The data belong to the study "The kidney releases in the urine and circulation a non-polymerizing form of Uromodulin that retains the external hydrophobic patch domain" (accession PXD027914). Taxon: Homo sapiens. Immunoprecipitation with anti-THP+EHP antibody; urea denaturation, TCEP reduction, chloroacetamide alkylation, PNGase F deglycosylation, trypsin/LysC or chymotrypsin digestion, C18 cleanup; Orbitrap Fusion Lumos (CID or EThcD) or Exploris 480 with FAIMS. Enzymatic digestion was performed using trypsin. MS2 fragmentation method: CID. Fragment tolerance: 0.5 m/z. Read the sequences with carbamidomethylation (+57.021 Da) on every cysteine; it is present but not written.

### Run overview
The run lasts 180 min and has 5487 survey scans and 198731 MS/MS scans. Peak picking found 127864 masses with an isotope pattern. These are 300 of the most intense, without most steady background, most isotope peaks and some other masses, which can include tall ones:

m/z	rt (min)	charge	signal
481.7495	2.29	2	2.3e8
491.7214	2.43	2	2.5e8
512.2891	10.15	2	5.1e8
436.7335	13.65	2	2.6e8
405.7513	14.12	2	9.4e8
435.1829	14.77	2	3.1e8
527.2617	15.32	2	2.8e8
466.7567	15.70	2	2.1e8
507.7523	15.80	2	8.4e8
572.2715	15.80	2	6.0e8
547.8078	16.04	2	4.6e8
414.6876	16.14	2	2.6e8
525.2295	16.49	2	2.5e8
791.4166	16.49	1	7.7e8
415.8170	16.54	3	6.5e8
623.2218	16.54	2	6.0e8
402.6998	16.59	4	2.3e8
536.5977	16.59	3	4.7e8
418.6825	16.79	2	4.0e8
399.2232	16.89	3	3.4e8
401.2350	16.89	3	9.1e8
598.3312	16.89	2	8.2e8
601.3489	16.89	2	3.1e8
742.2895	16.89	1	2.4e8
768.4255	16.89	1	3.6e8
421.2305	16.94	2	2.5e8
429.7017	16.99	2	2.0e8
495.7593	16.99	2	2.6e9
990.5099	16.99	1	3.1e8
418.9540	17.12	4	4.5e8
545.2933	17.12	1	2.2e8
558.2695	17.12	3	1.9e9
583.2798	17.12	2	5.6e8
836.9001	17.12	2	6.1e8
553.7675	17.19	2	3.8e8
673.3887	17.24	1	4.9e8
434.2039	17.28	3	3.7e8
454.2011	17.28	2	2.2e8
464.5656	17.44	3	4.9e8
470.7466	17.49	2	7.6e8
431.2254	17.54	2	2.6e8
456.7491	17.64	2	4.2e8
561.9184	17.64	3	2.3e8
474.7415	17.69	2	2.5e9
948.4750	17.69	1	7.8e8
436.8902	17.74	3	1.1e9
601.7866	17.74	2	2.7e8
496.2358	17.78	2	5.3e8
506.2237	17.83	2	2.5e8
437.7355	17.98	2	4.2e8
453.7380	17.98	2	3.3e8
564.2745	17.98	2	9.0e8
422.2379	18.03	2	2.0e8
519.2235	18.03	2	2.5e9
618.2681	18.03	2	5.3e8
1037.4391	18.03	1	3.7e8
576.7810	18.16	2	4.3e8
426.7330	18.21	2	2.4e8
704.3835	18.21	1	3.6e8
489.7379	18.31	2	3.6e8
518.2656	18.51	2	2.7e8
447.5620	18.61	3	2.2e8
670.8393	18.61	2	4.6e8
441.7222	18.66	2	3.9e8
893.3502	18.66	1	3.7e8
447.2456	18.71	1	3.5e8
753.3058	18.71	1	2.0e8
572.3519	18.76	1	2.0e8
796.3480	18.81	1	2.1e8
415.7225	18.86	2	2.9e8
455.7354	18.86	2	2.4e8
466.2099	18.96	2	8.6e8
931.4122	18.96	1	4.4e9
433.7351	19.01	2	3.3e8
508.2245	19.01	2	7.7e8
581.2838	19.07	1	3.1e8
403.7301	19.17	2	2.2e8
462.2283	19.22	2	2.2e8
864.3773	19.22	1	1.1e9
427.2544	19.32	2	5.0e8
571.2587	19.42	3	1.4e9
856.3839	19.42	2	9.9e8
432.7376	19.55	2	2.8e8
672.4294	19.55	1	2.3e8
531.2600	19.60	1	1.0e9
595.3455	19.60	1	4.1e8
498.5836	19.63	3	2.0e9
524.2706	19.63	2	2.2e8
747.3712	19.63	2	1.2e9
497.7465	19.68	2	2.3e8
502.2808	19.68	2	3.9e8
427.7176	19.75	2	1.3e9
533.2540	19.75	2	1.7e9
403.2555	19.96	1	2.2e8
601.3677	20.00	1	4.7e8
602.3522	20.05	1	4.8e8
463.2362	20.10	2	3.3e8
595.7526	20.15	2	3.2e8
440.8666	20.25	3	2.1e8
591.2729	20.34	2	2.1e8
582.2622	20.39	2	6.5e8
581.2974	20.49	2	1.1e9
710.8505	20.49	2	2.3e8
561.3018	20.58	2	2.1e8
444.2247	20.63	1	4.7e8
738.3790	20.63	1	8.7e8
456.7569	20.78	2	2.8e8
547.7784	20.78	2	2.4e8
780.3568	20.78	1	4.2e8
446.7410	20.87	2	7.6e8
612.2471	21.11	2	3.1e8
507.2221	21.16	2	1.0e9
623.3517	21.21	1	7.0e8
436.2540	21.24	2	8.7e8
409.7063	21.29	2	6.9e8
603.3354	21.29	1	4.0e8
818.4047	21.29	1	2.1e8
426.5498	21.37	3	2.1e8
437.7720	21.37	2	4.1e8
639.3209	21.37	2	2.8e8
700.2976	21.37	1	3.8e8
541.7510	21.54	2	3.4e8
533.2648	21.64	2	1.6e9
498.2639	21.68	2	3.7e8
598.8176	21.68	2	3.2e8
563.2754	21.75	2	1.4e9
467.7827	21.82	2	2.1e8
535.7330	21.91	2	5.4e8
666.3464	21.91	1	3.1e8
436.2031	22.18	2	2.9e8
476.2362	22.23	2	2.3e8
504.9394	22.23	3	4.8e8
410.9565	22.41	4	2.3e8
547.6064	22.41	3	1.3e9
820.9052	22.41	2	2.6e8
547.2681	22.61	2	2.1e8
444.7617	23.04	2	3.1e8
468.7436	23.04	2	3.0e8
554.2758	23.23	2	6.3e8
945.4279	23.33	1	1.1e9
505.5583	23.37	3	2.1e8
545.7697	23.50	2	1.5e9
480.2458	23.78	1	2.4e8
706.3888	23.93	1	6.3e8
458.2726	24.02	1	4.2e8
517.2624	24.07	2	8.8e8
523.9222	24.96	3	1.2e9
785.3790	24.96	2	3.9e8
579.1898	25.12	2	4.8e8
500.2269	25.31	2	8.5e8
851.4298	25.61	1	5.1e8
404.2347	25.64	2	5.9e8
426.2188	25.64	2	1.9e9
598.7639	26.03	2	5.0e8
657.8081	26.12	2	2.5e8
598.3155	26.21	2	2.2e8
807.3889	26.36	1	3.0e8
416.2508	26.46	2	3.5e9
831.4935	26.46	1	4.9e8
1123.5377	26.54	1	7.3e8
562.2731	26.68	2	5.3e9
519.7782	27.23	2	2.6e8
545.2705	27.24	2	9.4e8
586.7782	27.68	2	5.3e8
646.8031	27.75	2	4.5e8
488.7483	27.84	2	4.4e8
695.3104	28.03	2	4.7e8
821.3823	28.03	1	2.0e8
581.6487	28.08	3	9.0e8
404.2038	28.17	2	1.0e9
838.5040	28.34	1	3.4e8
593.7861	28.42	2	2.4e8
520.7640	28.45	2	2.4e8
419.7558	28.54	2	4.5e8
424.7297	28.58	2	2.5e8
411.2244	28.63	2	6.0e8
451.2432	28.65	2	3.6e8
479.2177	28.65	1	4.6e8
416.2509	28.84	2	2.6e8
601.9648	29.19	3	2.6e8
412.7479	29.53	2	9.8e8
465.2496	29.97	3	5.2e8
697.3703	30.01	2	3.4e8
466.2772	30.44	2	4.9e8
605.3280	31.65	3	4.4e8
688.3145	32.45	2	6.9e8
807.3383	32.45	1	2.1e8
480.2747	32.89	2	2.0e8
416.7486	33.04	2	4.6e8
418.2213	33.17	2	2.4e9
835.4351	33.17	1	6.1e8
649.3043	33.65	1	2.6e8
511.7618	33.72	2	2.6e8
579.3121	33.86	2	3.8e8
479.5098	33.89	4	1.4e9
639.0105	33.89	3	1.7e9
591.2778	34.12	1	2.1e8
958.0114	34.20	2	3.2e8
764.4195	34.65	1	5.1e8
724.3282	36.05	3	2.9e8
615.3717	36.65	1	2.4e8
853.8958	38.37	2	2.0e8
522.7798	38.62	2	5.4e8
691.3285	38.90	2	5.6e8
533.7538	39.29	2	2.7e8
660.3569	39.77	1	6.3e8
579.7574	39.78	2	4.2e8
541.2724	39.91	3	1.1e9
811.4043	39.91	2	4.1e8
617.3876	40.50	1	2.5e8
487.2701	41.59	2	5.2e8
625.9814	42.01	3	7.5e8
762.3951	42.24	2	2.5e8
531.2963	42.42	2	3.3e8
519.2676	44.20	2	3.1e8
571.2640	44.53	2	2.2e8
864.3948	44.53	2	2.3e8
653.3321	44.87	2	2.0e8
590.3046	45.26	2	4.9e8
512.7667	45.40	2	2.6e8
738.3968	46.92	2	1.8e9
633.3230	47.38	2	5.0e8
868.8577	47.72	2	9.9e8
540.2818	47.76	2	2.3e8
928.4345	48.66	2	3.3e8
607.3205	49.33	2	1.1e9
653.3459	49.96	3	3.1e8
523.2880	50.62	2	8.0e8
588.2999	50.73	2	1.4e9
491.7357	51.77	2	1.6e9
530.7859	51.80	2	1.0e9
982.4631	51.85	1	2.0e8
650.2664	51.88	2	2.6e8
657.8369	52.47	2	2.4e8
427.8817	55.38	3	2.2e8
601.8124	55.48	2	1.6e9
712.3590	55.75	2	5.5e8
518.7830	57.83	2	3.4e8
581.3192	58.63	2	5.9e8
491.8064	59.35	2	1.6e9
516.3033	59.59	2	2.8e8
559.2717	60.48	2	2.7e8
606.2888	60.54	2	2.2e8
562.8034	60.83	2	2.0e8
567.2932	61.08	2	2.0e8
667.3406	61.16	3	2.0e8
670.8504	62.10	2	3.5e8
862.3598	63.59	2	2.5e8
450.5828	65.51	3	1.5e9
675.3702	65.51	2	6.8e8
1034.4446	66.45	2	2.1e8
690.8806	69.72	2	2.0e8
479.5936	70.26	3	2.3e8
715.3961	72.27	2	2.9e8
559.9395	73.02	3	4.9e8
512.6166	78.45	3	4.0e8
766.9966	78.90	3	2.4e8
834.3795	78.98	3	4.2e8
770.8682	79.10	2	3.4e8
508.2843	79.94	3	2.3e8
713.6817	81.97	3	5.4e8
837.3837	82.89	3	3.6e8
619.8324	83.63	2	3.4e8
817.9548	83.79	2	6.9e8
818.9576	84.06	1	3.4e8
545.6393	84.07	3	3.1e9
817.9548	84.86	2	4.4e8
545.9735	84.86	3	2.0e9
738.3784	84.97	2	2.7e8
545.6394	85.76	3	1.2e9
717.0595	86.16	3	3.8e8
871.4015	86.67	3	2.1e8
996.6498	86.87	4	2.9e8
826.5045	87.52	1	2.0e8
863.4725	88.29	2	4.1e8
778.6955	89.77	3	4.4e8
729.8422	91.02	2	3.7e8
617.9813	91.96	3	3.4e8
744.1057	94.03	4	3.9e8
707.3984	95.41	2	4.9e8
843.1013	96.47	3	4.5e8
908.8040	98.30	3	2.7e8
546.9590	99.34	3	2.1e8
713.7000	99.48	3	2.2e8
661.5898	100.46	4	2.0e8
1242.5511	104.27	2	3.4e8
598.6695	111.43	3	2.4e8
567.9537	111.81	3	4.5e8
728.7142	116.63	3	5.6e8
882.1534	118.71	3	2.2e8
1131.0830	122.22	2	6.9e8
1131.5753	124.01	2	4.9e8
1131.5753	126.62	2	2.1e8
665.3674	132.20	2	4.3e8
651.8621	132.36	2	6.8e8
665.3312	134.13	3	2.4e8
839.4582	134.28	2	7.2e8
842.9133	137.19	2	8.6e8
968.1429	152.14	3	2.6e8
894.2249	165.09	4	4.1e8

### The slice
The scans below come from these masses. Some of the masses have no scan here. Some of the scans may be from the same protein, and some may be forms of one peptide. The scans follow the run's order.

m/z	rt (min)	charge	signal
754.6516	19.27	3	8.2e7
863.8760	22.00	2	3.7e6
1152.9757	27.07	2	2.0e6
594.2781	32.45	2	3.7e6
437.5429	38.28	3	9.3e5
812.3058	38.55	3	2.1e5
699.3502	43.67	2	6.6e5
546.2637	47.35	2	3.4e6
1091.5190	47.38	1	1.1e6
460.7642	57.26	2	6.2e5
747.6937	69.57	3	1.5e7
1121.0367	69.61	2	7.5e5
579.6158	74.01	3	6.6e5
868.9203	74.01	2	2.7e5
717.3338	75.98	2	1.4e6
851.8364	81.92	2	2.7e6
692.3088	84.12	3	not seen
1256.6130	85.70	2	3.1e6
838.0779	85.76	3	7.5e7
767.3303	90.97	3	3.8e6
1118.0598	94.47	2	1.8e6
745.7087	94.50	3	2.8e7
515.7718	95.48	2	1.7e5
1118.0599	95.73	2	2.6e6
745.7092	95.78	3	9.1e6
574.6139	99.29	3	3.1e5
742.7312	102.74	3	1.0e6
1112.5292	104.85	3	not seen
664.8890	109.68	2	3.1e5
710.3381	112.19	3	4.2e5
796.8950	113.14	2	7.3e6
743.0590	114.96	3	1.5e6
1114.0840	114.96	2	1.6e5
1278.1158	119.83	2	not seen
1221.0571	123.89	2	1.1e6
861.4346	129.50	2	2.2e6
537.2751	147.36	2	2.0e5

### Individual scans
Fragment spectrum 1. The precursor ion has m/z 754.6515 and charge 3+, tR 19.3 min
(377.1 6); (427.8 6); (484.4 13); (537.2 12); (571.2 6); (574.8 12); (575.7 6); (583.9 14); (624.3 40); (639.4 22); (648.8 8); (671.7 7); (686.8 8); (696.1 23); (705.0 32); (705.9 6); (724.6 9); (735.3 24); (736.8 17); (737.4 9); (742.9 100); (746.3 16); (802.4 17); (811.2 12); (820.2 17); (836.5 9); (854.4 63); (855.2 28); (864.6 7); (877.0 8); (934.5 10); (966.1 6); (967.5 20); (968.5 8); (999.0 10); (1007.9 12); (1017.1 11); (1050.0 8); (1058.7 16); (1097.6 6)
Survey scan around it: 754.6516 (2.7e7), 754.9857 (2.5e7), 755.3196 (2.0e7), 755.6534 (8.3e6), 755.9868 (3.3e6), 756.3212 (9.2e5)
Top candidate: ETTCSKESNEELTESCETK
Reliability: 0.99
Assignments: y7 854.4, y5 624.3, b12^2 705.0, y7 M+1 855.2, y6-18 735.3, b11-18^2 639.4, y8 967.5, b14^2 820.2, b13-18^2 746.3, b18^2 1058.7, b10^2 583.9, y8^2 484.4, b10-18^2 574.8, y4 537.2, b16-18^2 934.5, b17-18^2 999.0, b7 836.5, y15-18^2 877.0, y8 M+1 968.5, y7^2 427.8, y16^2 966.1

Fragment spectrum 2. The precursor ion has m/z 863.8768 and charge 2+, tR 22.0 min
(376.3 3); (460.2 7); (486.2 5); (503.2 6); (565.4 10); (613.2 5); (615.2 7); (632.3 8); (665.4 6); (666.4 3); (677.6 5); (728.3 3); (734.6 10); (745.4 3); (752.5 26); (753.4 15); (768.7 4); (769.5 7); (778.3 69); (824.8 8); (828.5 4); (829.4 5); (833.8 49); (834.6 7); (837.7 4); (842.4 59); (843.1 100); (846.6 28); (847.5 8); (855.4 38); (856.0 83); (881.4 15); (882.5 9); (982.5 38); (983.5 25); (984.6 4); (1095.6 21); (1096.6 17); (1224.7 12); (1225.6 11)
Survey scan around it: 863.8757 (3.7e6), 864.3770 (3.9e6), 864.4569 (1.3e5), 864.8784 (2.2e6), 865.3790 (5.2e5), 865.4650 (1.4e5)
Top candidate: [Carbamyl]-ESNEELTESCETKK
Reliability: 0.85
Other possibilities: anything else, probability 0.15
Assignments: y13^2 778.3, precursor-18^2 855.4, y8 982.5, y6 752.5, y8 M+1 983.5, y9 1095.6, y9 M+1 1096.6, y7 881.4, y6 M+1 753.4, y10 1224.7, y10 M+1 1225.6, y12^2 734.6, y7 M+1 882.5, b5 632.3, b5-17 615.2, b4 503.2, y5 665.4, b7-17 829.4, y11^2 677.6, b4-17 486.2, b7-18 828.5, b6 745.4, y3 376.3, b6-17 728.3

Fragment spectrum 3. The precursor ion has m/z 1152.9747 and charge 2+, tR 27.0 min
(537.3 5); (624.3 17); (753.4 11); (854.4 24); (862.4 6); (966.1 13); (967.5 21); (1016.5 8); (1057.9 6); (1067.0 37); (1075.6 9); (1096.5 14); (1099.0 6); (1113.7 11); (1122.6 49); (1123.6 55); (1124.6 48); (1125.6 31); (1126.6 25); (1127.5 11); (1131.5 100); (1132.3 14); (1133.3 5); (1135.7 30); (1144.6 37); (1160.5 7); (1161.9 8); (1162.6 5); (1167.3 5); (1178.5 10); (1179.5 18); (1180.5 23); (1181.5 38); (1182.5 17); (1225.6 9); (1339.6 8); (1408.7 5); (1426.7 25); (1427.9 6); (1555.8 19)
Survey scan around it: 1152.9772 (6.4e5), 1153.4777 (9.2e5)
Relative to scan 1, the neutral mass is about 43.00 Da heavier. Recurring here: scan 1's y4, y5, y7, y8 and y16^2.
Top candidate: [Carbamyl]-ETTCSKESNEELTESCETK
Reliability: 0.90
Assignments: y18^2 1067.0, y12 1426.7, y7 854.4, y8 967.5, y13 1555.8, y5 624.3, y9 1096.5, y16^2 966.1, y6 753.4, y10 1225.6, y17^2 1016.5, y11 1339.6, b7-17 862.4, y12 M+1 1427.9, y4 537.3, y12-18 1408.7

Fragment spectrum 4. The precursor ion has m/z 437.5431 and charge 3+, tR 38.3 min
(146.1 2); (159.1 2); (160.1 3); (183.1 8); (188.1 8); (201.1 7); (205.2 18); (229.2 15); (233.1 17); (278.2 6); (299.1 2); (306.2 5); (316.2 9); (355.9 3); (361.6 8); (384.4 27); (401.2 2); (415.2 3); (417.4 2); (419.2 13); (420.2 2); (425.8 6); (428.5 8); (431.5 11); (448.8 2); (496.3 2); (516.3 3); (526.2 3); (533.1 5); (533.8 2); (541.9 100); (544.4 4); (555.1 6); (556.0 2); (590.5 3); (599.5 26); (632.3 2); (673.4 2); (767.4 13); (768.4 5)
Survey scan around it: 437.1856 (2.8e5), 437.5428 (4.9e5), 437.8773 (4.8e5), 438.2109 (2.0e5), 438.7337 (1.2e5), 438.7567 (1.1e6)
Top candidate: LDWEPDSGHVR
Reliability: 0.99
Assignments: y9^2 541.9, y7^2 384.4, y10^2 599.5, b2 229.2, y7 767.4, precursor-18^3 431.5, a2 201.1, y5^2 278.2, y7 M+1 768.4, b4 544.4, b4-18 526.2, b3 415.2, a4 516.3, Imm-W 159.1

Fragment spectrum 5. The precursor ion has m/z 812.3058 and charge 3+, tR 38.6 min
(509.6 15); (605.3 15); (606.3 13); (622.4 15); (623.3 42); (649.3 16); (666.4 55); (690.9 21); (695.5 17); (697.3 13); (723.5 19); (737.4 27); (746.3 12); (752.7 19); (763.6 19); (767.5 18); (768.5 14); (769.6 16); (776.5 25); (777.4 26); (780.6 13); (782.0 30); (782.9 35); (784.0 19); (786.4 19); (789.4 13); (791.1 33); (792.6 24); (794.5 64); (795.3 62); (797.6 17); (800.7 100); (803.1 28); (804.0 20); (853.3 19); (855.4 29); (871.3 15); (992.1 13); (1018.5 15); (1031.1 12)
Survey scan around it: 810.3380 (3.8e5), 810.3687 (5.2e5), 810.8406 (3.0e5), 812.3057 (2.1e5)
Top candidate: [Gln->pyro-Glu]-QHMDSDSSPSSSSTYCNQM[Oxidation]MR
Reliability: 0.45
Other possibilities: [Gln->pyro-Glu]-QHMDSDSSPSSSSTYCNQMM[Oxidation]R, probability 0.45
These differ only in where the modification sits.
Assignments (best match): y13^2 782.9, b15^2 791.1, b15-18^2 782.0, y6 855.4, y11^2 690.9, b8-18 853.3, y5 695.5, y7 1018.5, b8 871.3, b6 697.3, b18^2 992.1

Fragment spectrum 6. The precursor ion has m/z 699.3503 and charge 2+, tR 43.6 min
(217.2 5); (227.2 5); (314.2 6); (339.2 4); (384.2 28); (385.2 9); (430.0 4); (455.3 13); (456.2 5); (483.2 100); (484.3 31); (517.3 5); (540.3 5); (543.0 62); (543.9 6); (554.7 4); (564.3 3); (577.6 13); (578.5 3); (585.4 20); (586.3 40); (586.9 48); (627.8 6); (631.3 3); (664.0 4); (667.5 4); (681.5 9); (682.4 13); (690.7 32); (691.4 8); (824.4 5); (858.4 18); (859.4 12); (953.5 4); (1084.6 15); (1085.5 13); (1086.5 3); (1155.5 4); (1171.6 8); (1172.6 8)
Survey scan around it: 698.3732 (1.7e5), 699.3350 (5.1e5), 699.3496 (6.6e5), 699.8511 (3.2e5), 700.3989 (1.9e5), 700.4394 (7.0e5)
Top candidate: LLSPEPEDGVEGR
Reliability: 0.70
Other possibilities: anything else, probability 0.30
Assignments: y10^2 543.0, y11^2 586.3, precursor-18^2 690.7, y8 858.4, y10 1084.6, y11-18^2 577.6, y10 M+1 1085.5, y8 M+1 859.4, y11 1171.6, y11 M+1 1172.6, b3 314.2, b5 540.3, y5 517.3, b2 227.2, y8^2 430.0

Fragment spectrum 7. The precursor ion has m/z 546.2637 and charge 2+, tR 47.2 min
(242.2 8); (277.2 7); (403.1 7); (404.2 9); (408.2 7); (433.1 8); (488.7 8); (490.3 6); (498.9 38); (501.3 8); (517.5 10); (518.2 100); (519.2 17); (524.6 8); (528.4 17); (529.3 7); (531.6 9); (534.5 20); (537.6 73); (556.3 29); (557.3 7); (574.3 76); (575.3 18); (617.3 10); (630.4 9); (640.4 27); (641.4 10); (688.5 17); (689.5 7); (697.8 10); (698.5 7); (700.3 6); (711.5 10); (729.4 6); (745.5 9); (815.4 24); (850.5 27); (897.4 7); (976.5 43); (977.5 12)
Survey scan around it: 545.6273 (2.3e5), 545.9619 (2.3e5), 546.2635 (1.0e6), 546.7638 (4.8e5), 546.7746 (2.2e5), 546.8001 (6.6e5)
Top candidate: IYPTVNCQP
Reliability: 0.99
Assignments: y4 518.2, b5 574.3, precursor-18^2 537.6, b8 976.5, b5-18 556.3, y7 815.4, b5 M+1 575.3, y4 M+1 519.2, b6 688.5, b8 M+1 977.5, y5 617.3, y3 404.2, y4-17 501.3, b6 M+1 689.5, b2 277.2, b5-18 M+1 557.3, y6-18 700.3

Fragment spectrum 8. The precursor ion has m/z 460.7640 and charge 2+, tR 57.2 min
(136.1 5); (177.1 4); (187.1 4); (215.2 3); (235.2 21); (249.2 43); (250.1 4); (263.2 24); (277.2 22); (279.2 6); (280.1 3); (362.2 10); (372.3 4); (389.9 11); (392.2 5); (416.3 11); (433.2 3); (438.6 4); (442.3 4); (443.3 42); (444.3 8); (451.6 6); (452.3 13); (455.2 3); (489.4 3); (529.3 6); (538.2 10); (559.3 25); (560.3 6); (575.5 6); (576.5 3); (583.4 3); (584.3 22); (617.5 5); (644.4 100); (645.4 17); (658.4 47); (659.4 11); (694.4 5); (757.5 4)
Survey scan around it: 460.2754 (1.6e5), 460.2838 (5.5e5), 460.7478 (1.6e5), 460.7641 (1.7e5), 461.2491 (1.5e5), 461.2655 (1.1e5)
Top candidate: YIDIQLR
Reliability: 0.95
Assignments: y5 644.4, a2 249.2, b2 277.2, y5 M+1 645.4, y3 416.3, y4 529.3, b3 392.2, y6 757.5

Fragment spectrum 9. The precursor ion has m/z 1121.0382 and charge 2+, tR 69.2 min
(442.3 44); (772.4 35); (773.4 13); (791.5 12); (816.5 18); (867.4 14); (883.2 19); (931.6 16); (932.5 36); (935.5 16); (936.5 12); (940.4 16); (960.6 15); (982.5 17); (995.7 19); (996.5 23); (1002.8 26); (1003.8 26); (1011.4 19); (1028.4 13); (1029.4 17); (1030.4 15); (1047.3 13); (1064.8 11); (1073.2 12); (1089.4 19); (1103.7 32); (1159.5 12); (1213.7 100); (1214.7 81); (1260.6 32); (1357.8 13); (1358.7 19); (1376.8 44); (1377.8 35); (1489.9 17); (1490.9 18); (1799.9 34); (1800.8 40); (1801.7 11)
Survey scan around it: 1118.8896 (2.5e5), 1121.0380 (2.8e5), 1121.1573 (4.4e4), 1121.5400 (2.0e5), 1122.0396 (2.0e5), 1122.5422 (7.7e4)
Top candidate: FSQNCDIYPGKDFVQPPTK
Reliability: 0.99
Assignments: y11 1213.7, y11 M+1 1214.7, y4 442.3, y12 1376.8, b15 M+1 1800.8, y12 M+1 1377.8, b15 1799.9, b8-17 1011.4, y15^2 883.2, y12-18 1358.7, y7 816.5, y13 M+1 1490.9, y13 1489.9, y8 931.6, b8 1028.4

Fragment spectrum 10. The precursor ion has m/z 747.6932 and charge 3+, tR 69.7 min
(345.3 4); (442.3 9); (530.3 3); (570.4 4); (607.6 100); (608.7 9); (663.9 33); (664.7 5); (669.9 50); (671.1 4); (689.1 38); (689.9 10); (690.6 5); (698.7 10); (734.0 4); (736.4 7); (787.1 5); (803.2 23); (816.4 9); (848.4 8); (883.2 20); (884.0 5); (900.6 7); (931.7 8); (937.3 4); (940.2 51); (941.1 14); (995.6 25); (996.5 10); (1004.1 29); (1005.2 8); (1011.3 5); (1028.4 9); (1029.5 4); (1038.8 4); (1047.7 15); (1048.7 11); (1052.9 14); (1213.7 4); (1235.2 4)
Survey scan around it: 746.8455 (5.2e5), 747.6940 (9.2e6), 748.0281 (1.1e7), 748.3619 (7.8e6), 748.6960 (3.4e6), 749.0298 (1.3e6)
The same neutral mass as scan 9, at another charge and at about the same time. Shared peaks include that scan's b8, y4, y7, y11 and y15^2.
Top candidate: FSQNCDIYPGKDFVQPPTK
Reliability: 0.99
Assignments: y11^2 607.6, y16^2 940.2, y17^3 669.9, y12^2 689.1, y17-18^3 663.9, y17^2 1004.1, y14^2 803.2, y15^2 883.2, y18^2 1047.7, y18^3 698.7, y4 442.3, y7 816.4, b8 1028.4, b7-17 848.4, b15^2 900.6, b13^2 787.1, b8 M+1 1029.5, y5 570.4, y11 1213.7, y9^2 530.3

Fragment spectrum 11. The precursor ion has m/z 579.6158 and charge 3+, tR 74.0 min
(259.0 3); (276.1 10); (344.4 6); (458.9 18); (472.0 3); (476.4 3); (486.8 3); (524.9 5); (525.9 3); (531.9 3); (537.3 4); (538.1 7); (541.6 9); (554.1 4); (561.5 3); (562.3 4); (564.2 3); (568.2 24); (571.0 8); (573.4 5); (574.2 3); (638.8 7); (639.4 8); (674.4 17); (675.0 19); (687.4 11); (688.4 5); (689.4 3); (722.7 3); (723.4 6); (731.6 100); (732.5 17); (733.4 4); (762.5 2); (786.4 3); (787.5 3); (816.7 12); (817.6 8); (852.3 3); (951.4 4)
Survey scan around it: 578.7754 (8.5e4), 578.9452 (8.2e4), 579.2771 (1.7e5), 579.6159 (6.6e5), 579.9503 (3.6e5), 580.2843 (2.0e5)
Top candidate: DCNAEVYVVPWEKK
Reliability: 0.99
Assignments: y12^2 731.6, y11^2 674.4, y5 687.4, b2 276.1, y13^3 541.6, y10^2 638.8, y5 M+1 688.4, y8^2 524.9, b8 951.4, y6 786.4, b8^2 476.4, b7 852.3

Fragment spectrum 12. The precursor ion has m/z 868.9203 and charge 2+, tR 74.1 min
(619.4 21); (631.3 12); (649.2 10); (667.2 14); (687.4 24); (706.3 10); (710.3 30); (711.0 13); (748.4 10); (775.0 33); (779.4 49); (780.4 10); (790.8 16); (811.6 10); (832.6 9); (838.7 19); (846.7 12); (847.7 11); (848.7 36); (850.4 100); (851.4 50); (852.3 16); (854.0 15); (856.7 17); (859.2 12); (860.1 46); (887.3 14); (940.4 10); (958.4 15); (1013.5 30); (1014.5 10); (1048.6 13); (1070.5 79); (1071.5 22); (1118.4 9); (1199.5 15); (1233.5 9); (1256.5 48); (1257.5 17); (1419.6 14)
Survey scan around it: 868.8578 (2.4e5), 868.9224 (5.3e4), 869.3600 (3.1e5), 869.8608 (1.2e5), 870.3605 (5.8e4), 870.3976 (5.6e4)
Top candidate: DCNAEVYVVPWEKK
Reliability: 0.50
Other possibilities: anything else, probability 0.50
Assignments: precursor-18^2 860.1, y5 687.4, y8 1048.6, y13^2 811.6

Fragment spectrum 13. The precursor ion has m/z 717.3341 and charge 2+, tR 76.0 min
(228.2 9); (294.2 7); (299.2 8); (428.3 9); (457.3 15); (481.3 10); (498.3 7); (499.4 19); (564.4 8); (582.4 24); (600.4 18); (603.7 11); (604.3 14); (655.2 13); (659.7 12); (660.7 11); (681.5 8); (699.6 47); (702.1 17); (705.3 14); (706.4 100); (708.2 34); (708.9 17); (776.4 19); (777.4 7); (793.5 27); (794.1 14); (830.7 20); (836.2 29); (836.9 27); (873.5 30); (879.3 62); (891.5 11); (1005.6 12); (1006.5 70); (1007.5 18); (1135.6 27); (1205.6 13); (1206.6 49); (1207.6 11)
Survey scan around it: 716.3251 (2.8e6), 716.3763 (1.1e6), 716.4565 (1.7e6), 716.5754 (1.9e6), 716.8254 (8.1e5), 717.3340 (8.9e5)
Top candidate: LNAEN[Deamidated]N[Deamidated]ATFYFK
Reliability: 0.99
Assignments: y8 1006.5, y10 1206.6, precursor-18^2 708.2, y9 1135.6, y6 776.4, y8 M+1 1007.5, y3 457.3, y4 604.3, y5 705.3, y7 891.5, y10 M+1 1207.6, b2 228.2, b4 428.3, b3 299.2, y2 294.2, y6 M+1 777.4

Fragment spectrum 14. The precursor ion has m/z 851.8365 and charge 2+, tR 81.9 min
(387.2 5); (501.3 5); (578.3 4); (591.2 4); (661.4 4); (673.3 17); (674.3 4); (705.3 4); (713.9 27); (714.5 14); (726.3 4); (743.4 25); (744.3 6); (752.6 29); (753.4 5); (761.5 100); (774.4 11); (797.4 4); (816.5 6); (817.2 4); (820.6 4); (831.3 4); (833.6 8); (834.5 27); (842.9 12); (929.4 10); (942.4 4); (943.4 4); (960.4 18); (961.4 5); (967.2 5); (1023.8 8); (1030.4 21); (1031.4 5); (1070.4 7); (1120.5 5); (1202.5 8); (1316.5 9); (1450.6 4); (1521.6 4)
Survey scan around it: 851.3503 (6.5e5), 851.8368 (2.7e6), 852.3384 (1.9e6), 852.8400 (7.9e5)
Top candidate: SLWNGDTGECTDNAY
Reliability: 0.99
Assignments: y6 743.4, y9 1030.4, b9 960.4, b6 673.3, precursor-18^2 842.9, b7 774.4, y8 929.4, y12 1316.5, y11 1202.5, y6 M+1 744.3, b9 M+1 961.4, b4 501.3, y9 M+1 1031.4, b10 1120.5, b3 387.2, y6-17 726.3, b8 831.3, b9-17 943.4, b13 1450.6, b14 1521.6, b9-18 942.4, b6 M+1 674.3

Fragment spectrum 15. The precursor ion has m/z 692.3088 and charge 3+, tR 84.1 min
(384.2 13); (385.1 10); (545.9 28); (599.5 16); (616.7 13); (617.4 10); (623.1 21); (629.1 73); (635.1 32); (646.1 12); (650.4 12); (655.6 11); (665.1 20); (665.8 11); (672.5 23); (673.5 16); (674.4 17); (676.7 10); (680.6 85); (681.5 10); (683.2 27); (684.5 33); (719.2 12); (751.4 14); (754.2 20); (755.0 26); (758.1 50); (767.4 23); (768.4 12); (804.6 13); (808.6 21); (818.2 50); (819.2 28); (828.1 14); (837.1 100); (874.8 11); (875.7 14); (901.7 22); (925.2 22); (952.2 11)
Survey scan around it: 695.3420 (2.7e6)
Compared with scan 4, this peptide measures about 764.30 Da heavier. Recurring here: scan 4's y7, y7^2 and y10^2.
Top candidate: GDTEGTFGLDWEPDSGHVR
Reliability: 0.99
Assignments: y15^2 837.1, y13^2 758.1, y12^2 684.5, y17^3 635.1, y7 767.4, y16^2 or b17^2 901.7, y14^2 808.6, y10^2 599.5, y7^2 384.2, b15^2 804.6, y7 M+1 768.4, y17^2 952.2

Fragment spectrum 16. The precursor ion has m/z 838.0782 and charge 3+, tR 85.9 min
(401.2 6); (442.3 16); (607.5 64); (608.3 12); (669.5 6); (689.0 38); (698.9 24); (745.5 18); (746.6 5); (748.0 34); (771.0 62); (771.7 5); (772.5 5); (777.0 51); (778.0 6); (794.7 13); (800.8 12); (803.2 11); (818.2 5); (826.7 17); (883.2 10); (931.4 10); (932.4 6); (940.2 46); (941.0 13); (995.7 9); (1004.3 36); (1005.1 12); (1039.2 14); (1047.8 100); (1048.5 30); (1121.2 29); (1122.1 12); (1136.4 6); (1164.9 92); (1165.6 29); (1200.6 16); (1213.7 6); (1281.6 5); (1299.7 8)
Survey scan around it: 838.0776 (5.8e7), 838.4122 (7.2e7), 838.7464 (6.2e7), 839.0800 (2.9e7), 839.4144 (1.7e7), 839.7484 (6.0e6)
Against scan 9, this peptide measures about 271.15 Da heavier. The peaks in common include scan 9's y4, y8, y11 and y15^2. Shifted by that mass: that scan's b8 to 1299.7 (b11 here).
Top candidate: IASFSQNCDIYPGKDFVQPPTK
Reliability: 0.99
Assignments: y18^2 1047.8, y20^2 1164.9, y11^2 607.5, y20^3 777.0, y16^2 940.2, y12^2 689.0, y17^2 1004.3, y19^3 748.0, y19^2 1121.2, b12^2 or y18^3 698.9, y13^2 745.5, y4 442.3, y21^3 800.8, y14^2 803.2, y8 931.4, y15^2 883.2, b11 1299.7, y11 1213.7, y6 669.5, y8 M+1 932.4, b10 1136.4, b4-18 401.2, b11-18 1281.6

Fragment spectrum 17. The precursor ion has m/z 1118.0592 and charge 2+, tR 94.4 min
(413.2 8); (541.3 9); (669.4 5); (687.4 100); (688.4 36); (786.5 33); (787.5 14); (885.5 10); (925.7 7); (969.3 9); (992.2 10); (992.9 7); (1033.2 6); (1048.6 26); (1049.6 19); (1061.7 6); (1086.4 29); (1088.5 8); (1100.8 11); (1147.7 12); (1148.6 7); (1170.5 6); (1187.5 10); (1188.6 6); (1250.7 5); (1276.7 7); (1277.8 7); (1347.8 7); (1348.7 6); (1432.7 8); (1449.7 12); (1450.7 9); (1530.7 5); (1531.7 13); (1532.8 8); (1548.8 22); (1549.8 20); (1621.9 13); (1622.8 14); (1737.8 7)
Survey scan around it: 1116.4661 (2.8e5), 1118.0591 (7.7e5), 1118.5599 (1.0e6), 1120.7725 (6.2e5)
Compared with scan 11, this peptide measures about 498.28 Da heavier. The peaks in common include scan 11's y5 and y6. Shifted by that mass: scan 11's b8 to 1449.7 (b13 here).
Top candidate: LGQSLDCNAEVYVVPWEKK
Reliability: 0.99
Assignments: y5 687.4, y5 M+1 688.4, y6 786.5, y8 1048.6, b14 1548.8, b14 M+1 1549.8, y8 M+1 1049.6, y13 M+1 1622.8, y6 M+1 787.5, b14-17 1531.7, y13 1621.9, y9 1147.7, b13 1449.7, b11 1187.5, y7 885.5, b13 M+1 1450.7, y16^2 969.3, b13-17 1432.7, b10 1088.5, b14-17 M+1 1532.8, y10 1276.7, y9 M+1 1148.6, y15^2 925.7, y11 1347.8, y10 M+1 1277.8, b11-17 1170.5, y17^2 1033.2, b11 M+1 1188.6, y18^2 1061.7, y11 M+1 1348.7, y5-18 669.4, b14-18 1530.7

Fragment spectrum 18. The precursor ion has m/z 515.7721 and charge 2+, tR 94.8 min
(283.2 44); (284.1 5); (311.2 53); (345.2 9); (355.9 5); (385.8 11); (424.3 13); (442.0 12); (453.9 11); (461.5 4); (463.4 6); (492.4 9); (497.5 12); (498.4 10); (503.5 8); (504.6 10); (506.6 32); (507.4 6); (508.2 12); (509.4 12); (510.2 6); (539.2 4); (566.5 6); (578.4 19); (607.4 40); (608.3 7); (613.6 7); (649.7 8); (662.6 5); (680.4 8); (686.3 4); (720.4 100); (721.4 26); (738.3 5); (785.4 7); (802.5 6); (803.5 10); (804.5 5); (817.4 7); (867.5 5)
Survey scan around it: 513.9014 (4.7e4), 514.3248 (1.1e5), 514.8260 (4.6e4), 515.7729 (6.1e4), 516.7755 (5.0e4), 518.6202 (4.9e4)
Top candidate: YFIDFVAR
Reliability: 0.99
Assignments: y6 720.4, b2 311.2, a2 283.2, y5 607.4, precursor-18^2 506.6, y6 M+1 721.4, b3 424.3, y4 492.4, y3 345.2, b6 785.4, y5 M+1 608.3, y7 867.5, b5 686.3, b4 539.2

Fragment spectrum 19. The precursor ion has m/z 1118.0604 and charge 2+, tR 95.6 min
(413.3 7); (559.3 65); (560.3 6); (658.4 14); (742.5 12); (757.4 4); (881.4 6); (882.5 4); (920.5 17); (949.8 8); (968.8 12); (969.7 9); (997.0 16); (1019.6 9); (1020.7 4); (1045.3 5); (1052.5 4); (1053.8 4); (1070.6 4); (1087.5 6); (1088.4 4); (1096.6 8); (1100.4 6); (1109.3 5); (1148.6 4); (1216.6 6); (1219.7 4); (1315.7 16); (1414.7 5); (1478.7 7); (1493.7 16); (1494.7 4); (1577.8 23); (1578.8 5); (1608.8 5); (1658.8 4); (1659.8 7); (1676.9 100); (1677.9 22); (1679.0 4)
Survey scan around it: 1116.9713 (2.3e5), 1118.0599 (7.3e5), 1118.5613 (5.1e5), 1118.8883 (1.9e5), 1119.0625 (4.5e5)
Top candidate: KLGQSLDCNAEVYVVPWEK
Reliability: 0.99
Assignments: b15 1676.9, y4 559.3, b14 1577.8, b15 M+1 1677.9, y7 920.5, y12 1493.7, b12 1315.7, y5 658.4, b7 742.5, y16^2 968.8, y8 1019.6, b15-17 1659.8, b13 1478.7, b10 1087.5, b11 1216.6, y4 M+1 560.3, y13 1608.8, b14 M+1 1578.8, b15-18 1658.8, y6 757.4, y12 M+1 1494.7, y10 1219.7, y9 1148.6, b10-17 1070.6, y8 M+1 1020.7, b10 M+1 1088.4

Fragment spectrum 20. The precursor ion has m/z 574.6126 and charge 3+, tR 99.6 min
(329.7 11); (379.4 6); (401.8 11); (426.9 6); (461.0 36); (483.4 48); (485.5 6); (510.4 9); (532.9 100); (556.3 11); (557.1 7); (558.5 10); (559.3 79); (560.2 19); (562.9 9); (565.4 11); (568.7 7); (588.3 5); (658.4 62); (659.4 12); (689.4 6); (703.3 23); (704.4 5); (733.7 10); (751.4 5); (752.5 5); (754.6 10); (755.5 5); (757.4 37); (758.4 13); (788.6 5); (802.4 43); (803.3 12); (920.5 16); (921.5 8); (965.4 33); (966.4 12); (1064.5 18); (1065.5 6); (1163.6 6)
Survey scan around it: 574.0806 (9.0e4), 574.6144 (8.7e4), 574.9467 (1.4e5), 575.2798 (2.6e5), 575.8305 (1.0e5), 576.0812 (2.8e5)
Compared with scan 19, the neutral mass is about 513.29 Da lighter. Shared peaks include that scan's y4, y5, y6 and y7. Moved by the same mass: scan 19's b11 to 703.3 (b6 here), b12 to 802.4 (b7 here), b13 to 965.4 (b8 here), b14 to 1064.5 (b9 here), b15 to 1163.6 (b10 here).
Top candidate: LDCNAEVYVVPWEK
Reliability: 0.90
Assignments: b9^2 532.9, y4 559.3, y5 658.4, b8^2 483.4, b7 802.4, y6 757.4, y7^2 461.0, b8 965.4, b6 703.3, y4 M+1 560.2, b9 1064.5, y7 920.5, y6 M+1 758.4, y5 M+1 659.4, b8 M+1 966.4, b7 M+1 803.3, b5-18 556.3, y5^2 329.7, b7^2 401.8, y8^2 510.4, y7 M+1 921.5, precursor-18^3 568.7, b9 M+1 1065.5, y6^2 379.4, b10 1163.6, b6 M+1 704.4, b13^2 788.6

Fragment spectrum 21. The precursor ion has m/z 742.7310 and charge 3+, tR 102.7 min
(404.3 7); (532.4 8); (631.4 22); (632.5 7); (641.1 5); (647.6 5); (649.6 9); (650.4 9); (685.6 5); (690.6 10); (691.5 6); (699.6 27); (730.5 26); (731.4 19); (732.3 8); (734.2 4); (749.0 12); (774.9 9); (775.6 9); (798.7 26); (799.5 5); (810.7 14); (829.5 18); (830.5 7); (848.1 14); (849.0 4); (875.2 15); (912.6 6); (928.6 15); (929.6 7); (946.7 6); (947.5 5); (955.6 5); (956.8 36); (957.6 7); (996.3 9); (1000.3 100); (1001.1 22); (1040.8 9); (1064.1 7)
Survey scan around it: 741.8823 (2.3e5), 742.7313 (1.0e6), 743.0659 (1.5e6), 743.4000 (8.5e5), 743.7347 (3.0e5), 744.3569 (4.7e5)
Top candidate: NLSYEAAPSHEVVVVVQSVAK
Reliability: 0.99
Assignments: y19^2 1000.3, y18^2 956.8, b13^2 699.6, b15^2 798.7, y7 730.5, y6 631.4, y8 829.5, y17^2 875.2, y9 928.6, y16^2 810.7, b16^2 848.1, b14^2 749.0, y15^2 774.9, b20^2 1040.8, b12^2 649.6, y5 532.4, y6 M+1 632.5, y9 M+1 929.6, y8 M+1 830.5, y4 404.3, b18^2 955.6, y12^2 647.6

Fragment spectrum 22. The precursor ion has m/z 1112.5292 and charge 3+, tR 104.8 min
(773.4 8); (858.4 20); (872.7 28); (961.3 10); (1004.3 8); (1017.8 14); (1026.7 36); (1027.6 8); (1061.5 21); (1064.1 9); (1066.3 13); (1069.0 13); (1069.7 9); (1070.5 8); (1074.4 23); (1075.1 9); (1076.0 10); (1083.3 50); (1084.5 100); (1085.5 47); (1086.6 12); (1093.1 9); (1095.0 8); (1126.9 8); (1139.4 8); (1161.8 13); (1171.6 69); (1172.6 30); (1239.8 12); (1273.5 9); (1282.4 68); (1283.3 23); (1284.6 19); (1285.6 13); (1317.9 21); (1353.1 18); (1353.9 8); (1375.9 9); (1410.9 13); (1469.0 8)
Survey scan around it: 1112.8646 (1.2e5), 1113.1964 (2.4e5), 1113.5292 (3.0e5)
Top candidate: LSAEDADAPGSPNSHVVYQLLSPEPEDGVEGR
Reliability: 0.90
Assignments: y10 1084.5, y11 1171.6, y24^2 1282.4, b21^2 1083.3, y10 M+1 1085.5, b20^2 1026.7, y11 M+1 1172.6, y25^2 1317.9, y8 858.4, y12 1284.6, b26^2 1353.1, y21^2 1161.8, y12 M+1 1285.6, y27^2 1410.9, b24^2 1239.8, b22^2 1126.9, b8 773.4

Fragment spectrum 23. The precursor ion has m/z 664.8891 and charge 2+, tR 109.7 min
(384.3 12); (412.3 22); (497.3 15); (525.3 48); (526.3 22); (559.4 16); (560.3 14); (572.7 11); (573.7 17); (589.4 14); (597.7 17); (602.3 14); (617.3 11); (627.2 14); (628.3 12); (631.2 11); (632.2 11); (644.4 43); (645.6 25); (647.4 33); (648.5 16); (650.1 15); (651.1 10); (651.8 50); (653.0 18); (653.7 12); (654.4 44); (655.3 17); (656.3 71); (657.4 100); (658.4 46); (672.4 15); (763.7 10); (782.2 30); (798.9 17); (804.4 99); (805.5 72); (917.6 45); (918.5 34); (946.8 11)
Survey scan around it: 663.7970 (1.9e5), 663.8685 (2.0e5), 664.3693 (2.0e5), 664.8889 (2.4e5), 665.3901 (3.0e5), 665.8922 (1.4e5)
Top candidate: ALGGLLFPASNLR
Reliability: 0.90
Assignments: y6 657.4, y7 804.4, precursor-18^2 656.3, b6 525.3, y6 M+1 658.4, y8 917.6, b7-18 654.4, b5 412.3, b6 M+1 526.3, b7-18 M+1 655.3, b7 672.4, a6 497.3, a5 or y3-18 384.3

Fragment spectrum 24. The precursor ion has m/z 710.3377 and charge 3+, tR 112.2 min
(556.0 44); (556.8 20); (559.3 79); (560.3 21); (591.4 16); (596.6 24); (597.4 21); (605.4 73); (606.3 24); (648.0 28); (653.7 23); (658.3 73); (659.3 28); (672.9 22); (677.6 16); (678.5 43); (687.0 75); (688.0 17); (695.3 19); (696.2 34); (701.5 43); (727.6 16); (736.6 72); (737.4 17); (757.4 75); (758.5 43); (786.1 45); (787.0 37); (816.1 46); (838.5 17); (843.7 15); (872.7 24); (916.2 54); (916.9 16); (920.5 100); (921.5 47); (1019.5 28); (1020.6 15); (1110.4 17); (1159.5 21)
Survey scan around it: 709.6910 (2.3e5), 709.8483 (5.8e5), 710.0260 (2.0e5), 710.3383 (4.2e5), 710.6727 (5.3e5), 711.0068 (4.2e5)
Against scan 19, the neutral mass is about 106.11 Da lighter. Recurring here: scan 19's y4, y5, y6, y7 and y8. Moved by the same mass, divided by the ion's charge: scan 19's b11 to 1110.4 (b10 here), y16^2 to 916.2 (y15^2 here).
Top candidate: LGQSLDCNAEVYVVPWEK, carrying a sodium ion in place of a proton (+21.982 Da) at an undetermined site
Reliability: 0.90
Assignments: y7 920.5, y4 559.3, b12^2 687.0, y6 757.4, b11^2 605.4, y5 658.3, b13^2 736.6, y15^2 916.2, y7 M+1 921.5, y13^2 816.1, b14^2 786.1, b10^2 556.0, y11^2 678.5, y5 M+1 659.3, y8 1019.5, y14^2 872.7, y4 M+1 560.3, b10 1110.4, y8 M+1 1020.6

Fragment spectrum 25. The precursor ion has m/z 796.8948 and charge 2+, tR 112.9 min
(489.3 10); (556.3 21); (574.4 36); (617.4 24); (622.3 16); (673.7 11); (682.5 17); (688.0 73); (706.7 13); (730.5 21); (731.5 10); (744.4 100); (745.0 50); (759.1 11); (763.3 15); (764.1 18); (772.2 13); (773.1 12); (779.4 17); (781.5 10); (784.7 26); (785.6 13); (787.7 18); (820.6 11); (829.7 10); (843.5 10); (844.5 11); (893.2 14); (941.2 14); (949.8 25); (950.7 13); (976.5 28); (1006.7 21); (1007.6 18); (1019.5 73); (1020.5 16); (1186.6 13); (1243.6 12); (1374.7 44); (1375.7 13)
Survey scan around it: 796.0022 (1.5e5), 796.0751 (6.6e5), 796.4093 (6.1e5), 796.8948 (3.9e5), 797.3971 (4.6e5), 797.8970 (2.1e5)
Against scan 7, the neutral mass is about 501.26 Da heavier. Shared peaks include scan 7's b5 and b8. Shifted by that mass: scan 7's y4 to 1019.5 (y9 here).
Top candidate: IYPTVNCQPLGMIS
Reliability: 0.99
Assignments: y9 1019.5, b12 1374.7, b5 574.4, b8 976.5, y6 617.4, b5-18 556.3, y9 M+1 1020.5, b12 M+1 1375.7, b10 1186.6, b11 1243.6

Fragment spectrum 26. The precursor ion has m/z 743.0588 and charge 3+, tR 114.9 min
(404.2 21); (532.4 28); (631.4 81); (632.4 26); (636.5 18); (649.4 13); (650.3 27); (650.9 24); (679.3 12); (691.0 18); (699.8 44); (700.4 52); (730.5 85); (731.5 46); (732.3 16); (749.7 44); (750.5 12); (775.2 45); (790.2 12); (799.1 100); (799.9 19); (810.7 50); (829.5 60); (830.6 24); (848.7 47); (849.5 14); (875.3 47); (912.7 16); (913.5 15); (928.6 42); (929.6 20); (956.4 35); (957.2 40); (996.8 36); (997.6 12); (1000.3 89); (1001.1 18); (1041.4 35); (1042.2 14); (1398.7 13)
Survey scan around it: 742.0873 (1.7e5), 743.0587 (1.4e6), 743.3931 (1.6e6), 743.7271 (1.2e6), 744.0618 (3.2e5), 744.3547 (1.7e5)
Compared with scan 21, this peptide measures about 0.98 Da heavier. Recurring here: scan 21's y6, y7, y8, y9, y15^2, y16^2, y17^2 and y19^2.
Top candidate: N[Deamidated]LSYEAAPSHEVVVVVQSVAK
Reliability: 0.85
Other possibilities: anything else, probability 0.15
Assignments: b15^2 799.1, y19^2 1000.3, y7 730.5, y6 631.4, y8 829.5, y16^2 810.7, b16^2 848.7, y17^2 875.3, y7 M+1 731.5, y15^2 775.2, b13^2 699.8, b14^2 749.7, y9 928.6, b20^2 1041.4, b18^2 or y18^2 956.4, y5 532.4, b12^2 650.3, y6 M+1 632.4, y8 M+1 830.6, y4 404.2, y9 M+1 929.6, y13^2 or b13-18^2 691.0, b17^2 912.7, b13 1398.7, b15-18^2 790.2, b6 679.3

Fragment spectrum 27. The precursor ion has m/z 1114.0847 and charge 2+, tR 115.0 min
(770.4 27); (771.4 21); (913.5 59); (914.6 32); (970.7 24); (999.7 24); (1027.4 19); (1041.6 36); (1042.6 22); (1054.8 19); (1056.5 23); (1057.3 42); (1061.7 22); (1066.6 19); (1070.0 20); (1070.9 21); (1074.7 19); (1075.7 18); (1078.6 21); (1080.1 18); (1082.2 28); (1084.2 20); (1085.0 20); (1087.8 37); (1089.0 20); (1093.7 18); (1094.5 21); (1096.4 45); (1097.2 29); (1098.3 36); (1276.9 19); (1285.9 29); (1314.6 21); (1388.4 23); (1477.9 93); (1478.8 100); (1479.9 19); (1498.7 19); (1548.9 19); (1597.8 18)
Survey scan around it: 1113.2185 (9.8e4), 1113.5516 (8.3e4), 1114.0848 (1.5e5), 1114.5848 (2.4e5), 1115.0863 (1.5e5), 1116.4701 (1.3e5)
Top candidate: N[Deamidated]LSYEAAPSHEVVVVVQSVAK
Reliability: 0.35
Other possibilities: anything else, probability 0.65
Assignments: y14 M+1 1478.8, y14 1477.9, y20^2 1056.5, y10 1027.4, y15 1548.9

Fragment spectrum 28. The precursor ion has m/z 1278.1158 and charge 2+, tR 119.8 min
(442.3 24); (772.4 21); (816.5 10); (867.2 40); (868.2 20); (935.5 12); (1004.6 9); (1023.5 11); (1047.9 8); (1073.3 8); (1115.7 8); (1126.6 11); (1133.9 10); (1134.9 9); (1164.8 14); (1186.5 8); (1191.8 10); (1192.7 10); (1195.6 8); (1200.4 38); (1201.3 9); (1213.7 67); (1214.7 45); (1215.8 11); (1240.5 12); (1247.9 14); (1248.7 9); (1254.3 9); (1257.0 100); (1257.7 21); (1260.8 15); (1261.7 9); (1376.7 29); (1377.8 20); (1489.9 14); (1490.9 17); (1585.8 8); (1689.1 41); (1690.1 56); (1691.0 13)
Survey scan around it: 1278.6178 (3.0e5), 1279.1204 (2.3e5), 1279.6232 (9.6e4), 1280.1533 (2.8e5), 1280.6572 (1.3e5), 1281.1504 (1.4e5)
Top candidate: [Carbamyl]-IASFSQNCDIYPGKDFVQPPTK
Reliability: 0.40
Other possibilities: anything else, probability 0.60
Assignments: y11 1213.7, y11 M+1 1214.7, y21^2 1200.4, y12 1376.7, y4 442.3, y12 M+1 1377.8, y13 1489.9, y20^2 1164.8, y7 816.5, y11-18 1195.6, y18^2 1047.9

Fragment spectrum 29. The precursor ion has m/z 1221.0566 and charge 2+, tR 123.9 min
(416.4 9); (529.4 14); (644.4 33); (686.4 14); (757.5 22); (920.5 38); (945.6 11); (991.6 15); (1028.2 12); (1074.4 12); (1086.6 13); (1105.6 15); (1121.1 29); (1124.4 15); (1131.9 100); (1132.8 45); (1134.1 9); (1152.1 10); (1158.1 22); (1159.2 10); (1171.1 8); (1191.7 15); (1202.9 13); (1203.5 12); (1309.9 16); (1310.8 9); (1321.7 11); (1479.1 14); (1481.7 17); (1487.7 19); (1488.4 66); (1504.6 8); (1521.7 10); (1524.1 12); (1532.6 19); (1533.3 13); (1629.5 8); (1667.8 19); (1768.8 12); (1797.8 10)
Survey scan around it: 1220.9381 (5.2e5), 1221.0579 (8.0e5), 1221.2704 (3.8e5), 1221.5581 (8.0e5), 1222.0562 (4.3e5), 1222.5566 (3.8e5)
Against scan 14, the neutral mass is about 738.44 Da heavier. Shared peaks include scan 14's b14. Shifted by that mass: scan 14's y6 to 1481.7 (y12 here), y8 to 1667.8 (y14 here), y9 to 1768.8 (y15 here).
Top candidate: SLWNGDTGECTDNAYIDIQLR
Reliability: 0.99
Assignments: y7 920.5, y5 644.4, y19^2 1121.1, y6 757.5, y14 1667.8, y12 1481.7, y9 1105.6, y8 991.6, y4 529.4, y15 1768.8, y18^2 1028.2, b11-18 1203.5, y11 1321.7, b14 1521.7, b16 1797.8, y3 416.4, b14-17 1504.6

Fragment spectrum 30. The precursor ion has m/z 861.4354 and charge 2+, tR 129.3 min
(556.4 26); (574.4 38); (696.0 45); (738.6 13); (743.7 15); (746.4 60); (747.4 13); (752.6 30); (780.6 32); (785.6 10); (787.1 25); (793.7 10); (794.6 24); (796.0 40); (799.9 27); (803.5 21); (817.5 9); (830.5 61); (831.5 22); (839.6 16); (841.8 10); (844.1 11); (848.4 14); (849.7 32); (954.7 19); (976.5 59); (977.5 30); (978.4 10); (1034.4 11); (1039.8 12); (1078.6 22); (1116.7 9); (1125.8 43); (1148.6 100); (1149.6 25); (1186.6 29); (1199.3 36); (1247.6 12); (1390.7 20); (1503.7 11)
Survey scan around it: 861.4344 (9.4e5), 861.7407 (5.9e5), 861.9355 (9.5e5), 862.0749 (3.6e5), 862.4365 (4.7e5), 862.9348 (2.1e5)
Against scan 25, the neutral mass is about 129.08 Da heavier. Recurring here: that scan's b5, b8 and b10. Shifted by that mass: that scan's b12 to 1503.7 (b13 here), y6 to 746.4 (y7 here), y9 to 1148.6 (y10 here).
Top candidate: IYPTVNCQPLGM[Oxidation]ISL
Reliability: 0.99
Assignments: y10 1148.6, y7 746.4, b8 976.5, b5 574.4, b8 M+1 977.5, b10 1186.6, b5-18 556.4, y10 M+1 1149.6, b12 1390.7, b7 848.4, y7 M+1 747.4, y11 1247.6, y9 1034.4, b13 1503.7

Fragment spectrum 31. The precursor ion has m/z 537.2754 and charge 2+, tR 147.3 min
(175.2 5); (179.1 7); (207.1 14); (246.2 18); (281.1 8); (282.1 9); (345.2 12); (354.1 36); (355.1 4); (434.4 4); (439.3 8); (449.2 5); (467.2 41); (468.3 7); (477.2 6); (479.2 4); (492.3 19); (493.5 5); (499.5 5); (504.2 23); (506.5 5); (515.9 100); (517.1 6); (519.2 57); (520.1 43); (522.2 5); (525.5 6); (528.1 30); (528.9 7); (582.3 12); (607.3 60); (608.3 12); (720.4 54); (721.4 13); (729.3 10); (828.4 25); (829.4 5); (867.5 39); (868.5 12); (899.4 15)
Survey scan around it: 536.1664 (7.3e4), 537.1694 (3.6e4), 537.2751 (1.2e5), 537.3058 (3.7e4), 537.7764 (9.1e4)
Against scan 18, the neutral mass is about 43.01 Da heavier. The peaks in common include that scan's y3, y4, y5, y6 and y7. Moved by the same mass: that scan's b2 to 354.1, b3 to 467.2, b4 to 582.3, b5 to 729.3, b6 to 828.4.
Top candidate: [Carbamyl]-YFIDFVAR
Reliability: 0.90
Assignments: y5 607.3, y6 720.4, b3 467.2, y7 867.5, b2 354.1, precursor-18^2 528.1, b6 828.4, y4 492.3, y2 246.2, b7 899.4, b1 207.1, y6 M+1 721.4, b4 582.3, y7 M+1 868.5, y3 345.2, y5 M+1 608.3, b5 729.3, a3 439.3, b3 M+1 468.3, a1 179.1, y4 M+1 493.5, b3-18 449.2, y1 175.2, b6 M+1 829.4, y7^2 434.4, b2 M+1 355.1

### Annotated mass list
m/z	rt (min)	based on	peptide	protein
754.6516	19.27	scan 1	ETTCSKESNEELTESCETK	KNG1
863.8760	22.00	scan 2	[Carbamyl]-ESNEELTESCETKK	KNG1
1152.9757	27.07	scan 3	[Carbamyl]-ETTCSKESNEELTESCETK	KNG1
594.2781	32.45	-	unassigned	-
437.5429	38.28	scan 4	LDWEPDSGHVR	CDH16
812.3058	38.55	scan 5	[Gln->pyro-Glu]-QHMDSDSSPSSSSTYCNQM[Oxidation]MR (site uncertain)	RNASE1
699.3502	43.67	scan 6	LLSPEPEDGVEGR (uncertain)	CDH16, if the peptide is right
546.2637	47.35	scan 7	IYPTVNCQP	KNG1
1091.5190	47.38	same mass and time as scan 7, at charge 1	IYPTVNCQP	KNG1
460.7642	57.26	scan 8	YIDIQLR	KNG1
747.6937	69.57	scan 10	FSQNCDIYPGKDFVQPPTK	KNG1
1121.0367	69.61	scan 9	FSQNCDIYPGKDFVQPPTK	KNG1
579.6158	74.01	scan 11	DCNAEVYVVPWEKK	KNG1
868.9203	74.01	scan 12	DCNAEVYVVPWEKK (uncertain)	KNG1, if the peptide is right
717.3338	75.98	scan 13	LNAEN[Deamidated]N[Deamidated]ATFYFK	KNG1
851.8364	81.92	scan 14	SLWNGDTGECTDNAY	KNG1
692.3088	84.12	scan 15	GDTEGTFGLDWEPDSGHVR	CDH16
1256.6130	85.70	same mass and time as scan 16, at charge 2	IASFSQNCDIYPGKDFVQPPTK	KNG1
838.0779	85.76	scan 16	IASFSQNCDIYPGKDFVQPPTK	KNG1
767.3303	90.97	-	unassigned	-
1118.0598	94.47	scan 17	LGQSLDCNAEVYVVPWEKK	KNG1
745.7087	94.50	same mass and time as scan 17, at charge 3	LGQSLDCNAEVYVVPWEKK	KNG1
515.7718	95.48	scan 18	YFIDFVAR	KNG1
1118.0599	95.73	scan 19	KLGQSLDCNAEVYVVPWEK	KNG1
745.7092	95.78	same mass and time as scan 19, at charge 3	KLGQSLDCNAEVYVVPWEK	KNG1
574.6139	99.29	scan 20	LDCNAEVYVVPWEK	KNG1
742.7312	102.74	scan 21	NLSYEAAPSHEVVVVVQSVAK	CDH16
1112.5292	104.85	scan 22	LSAEDADAPGSPNSHVVYQLLSPEPEDGVEGR	CDH16
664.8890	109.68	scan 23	ALGGLLFPASNLR	SHBG
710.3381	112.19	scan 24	LGQSLDCNAEVYVVPWEK with a sodium ion in place of a proton (+21.982 Da) (unlocalised)	KNG1
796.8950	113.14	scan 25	IYPTVNCQPLGMIS	KNG1
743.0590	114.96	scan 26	N[Deamidated]LSYEAAPSHEVVVVVQSVAK	CDH16
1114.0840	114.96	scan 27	N[Deamidated]LSYEAAPSHEVVVVVQSVAK (only a guess)	CDH16, if the peptide is right
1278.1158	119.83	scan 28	[Carbamyl]-IASFSQNCDIYPGKDFVQPPTK (only a guess)	KNG1, if the peptide is right
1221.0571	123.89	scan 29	SLWNGDTGECTDNAYIDIQLR	KNG1
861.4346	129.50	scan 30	IYPTVNCQPLGM[Oxidation]ISL	KNG1
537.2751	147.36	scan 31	[Carbamyl]-YFIDFVAR	KNG1

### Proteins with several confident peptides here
- Scans 1, 2, 3, 7, 8, 9, 10, 11, 13, 14, 16, 17, 18, 19, 20, 24, 25, 29, 30 and 31: 17 peptides of Kininogen-1 (KNG1, P01042). These scans cover residues 220-262, 289-300 and 317-378 of its 644 residues. Scans 12 and 28 may belong here too.
- Scans 4, 15, 21, 22 and 26: 4 peptides of Cadherin-16 (CDH16, O75309). These scans cover residues 358-389, 493-511 and 517-537 of its 829 residues. Scans 6 and 27 may belong here too.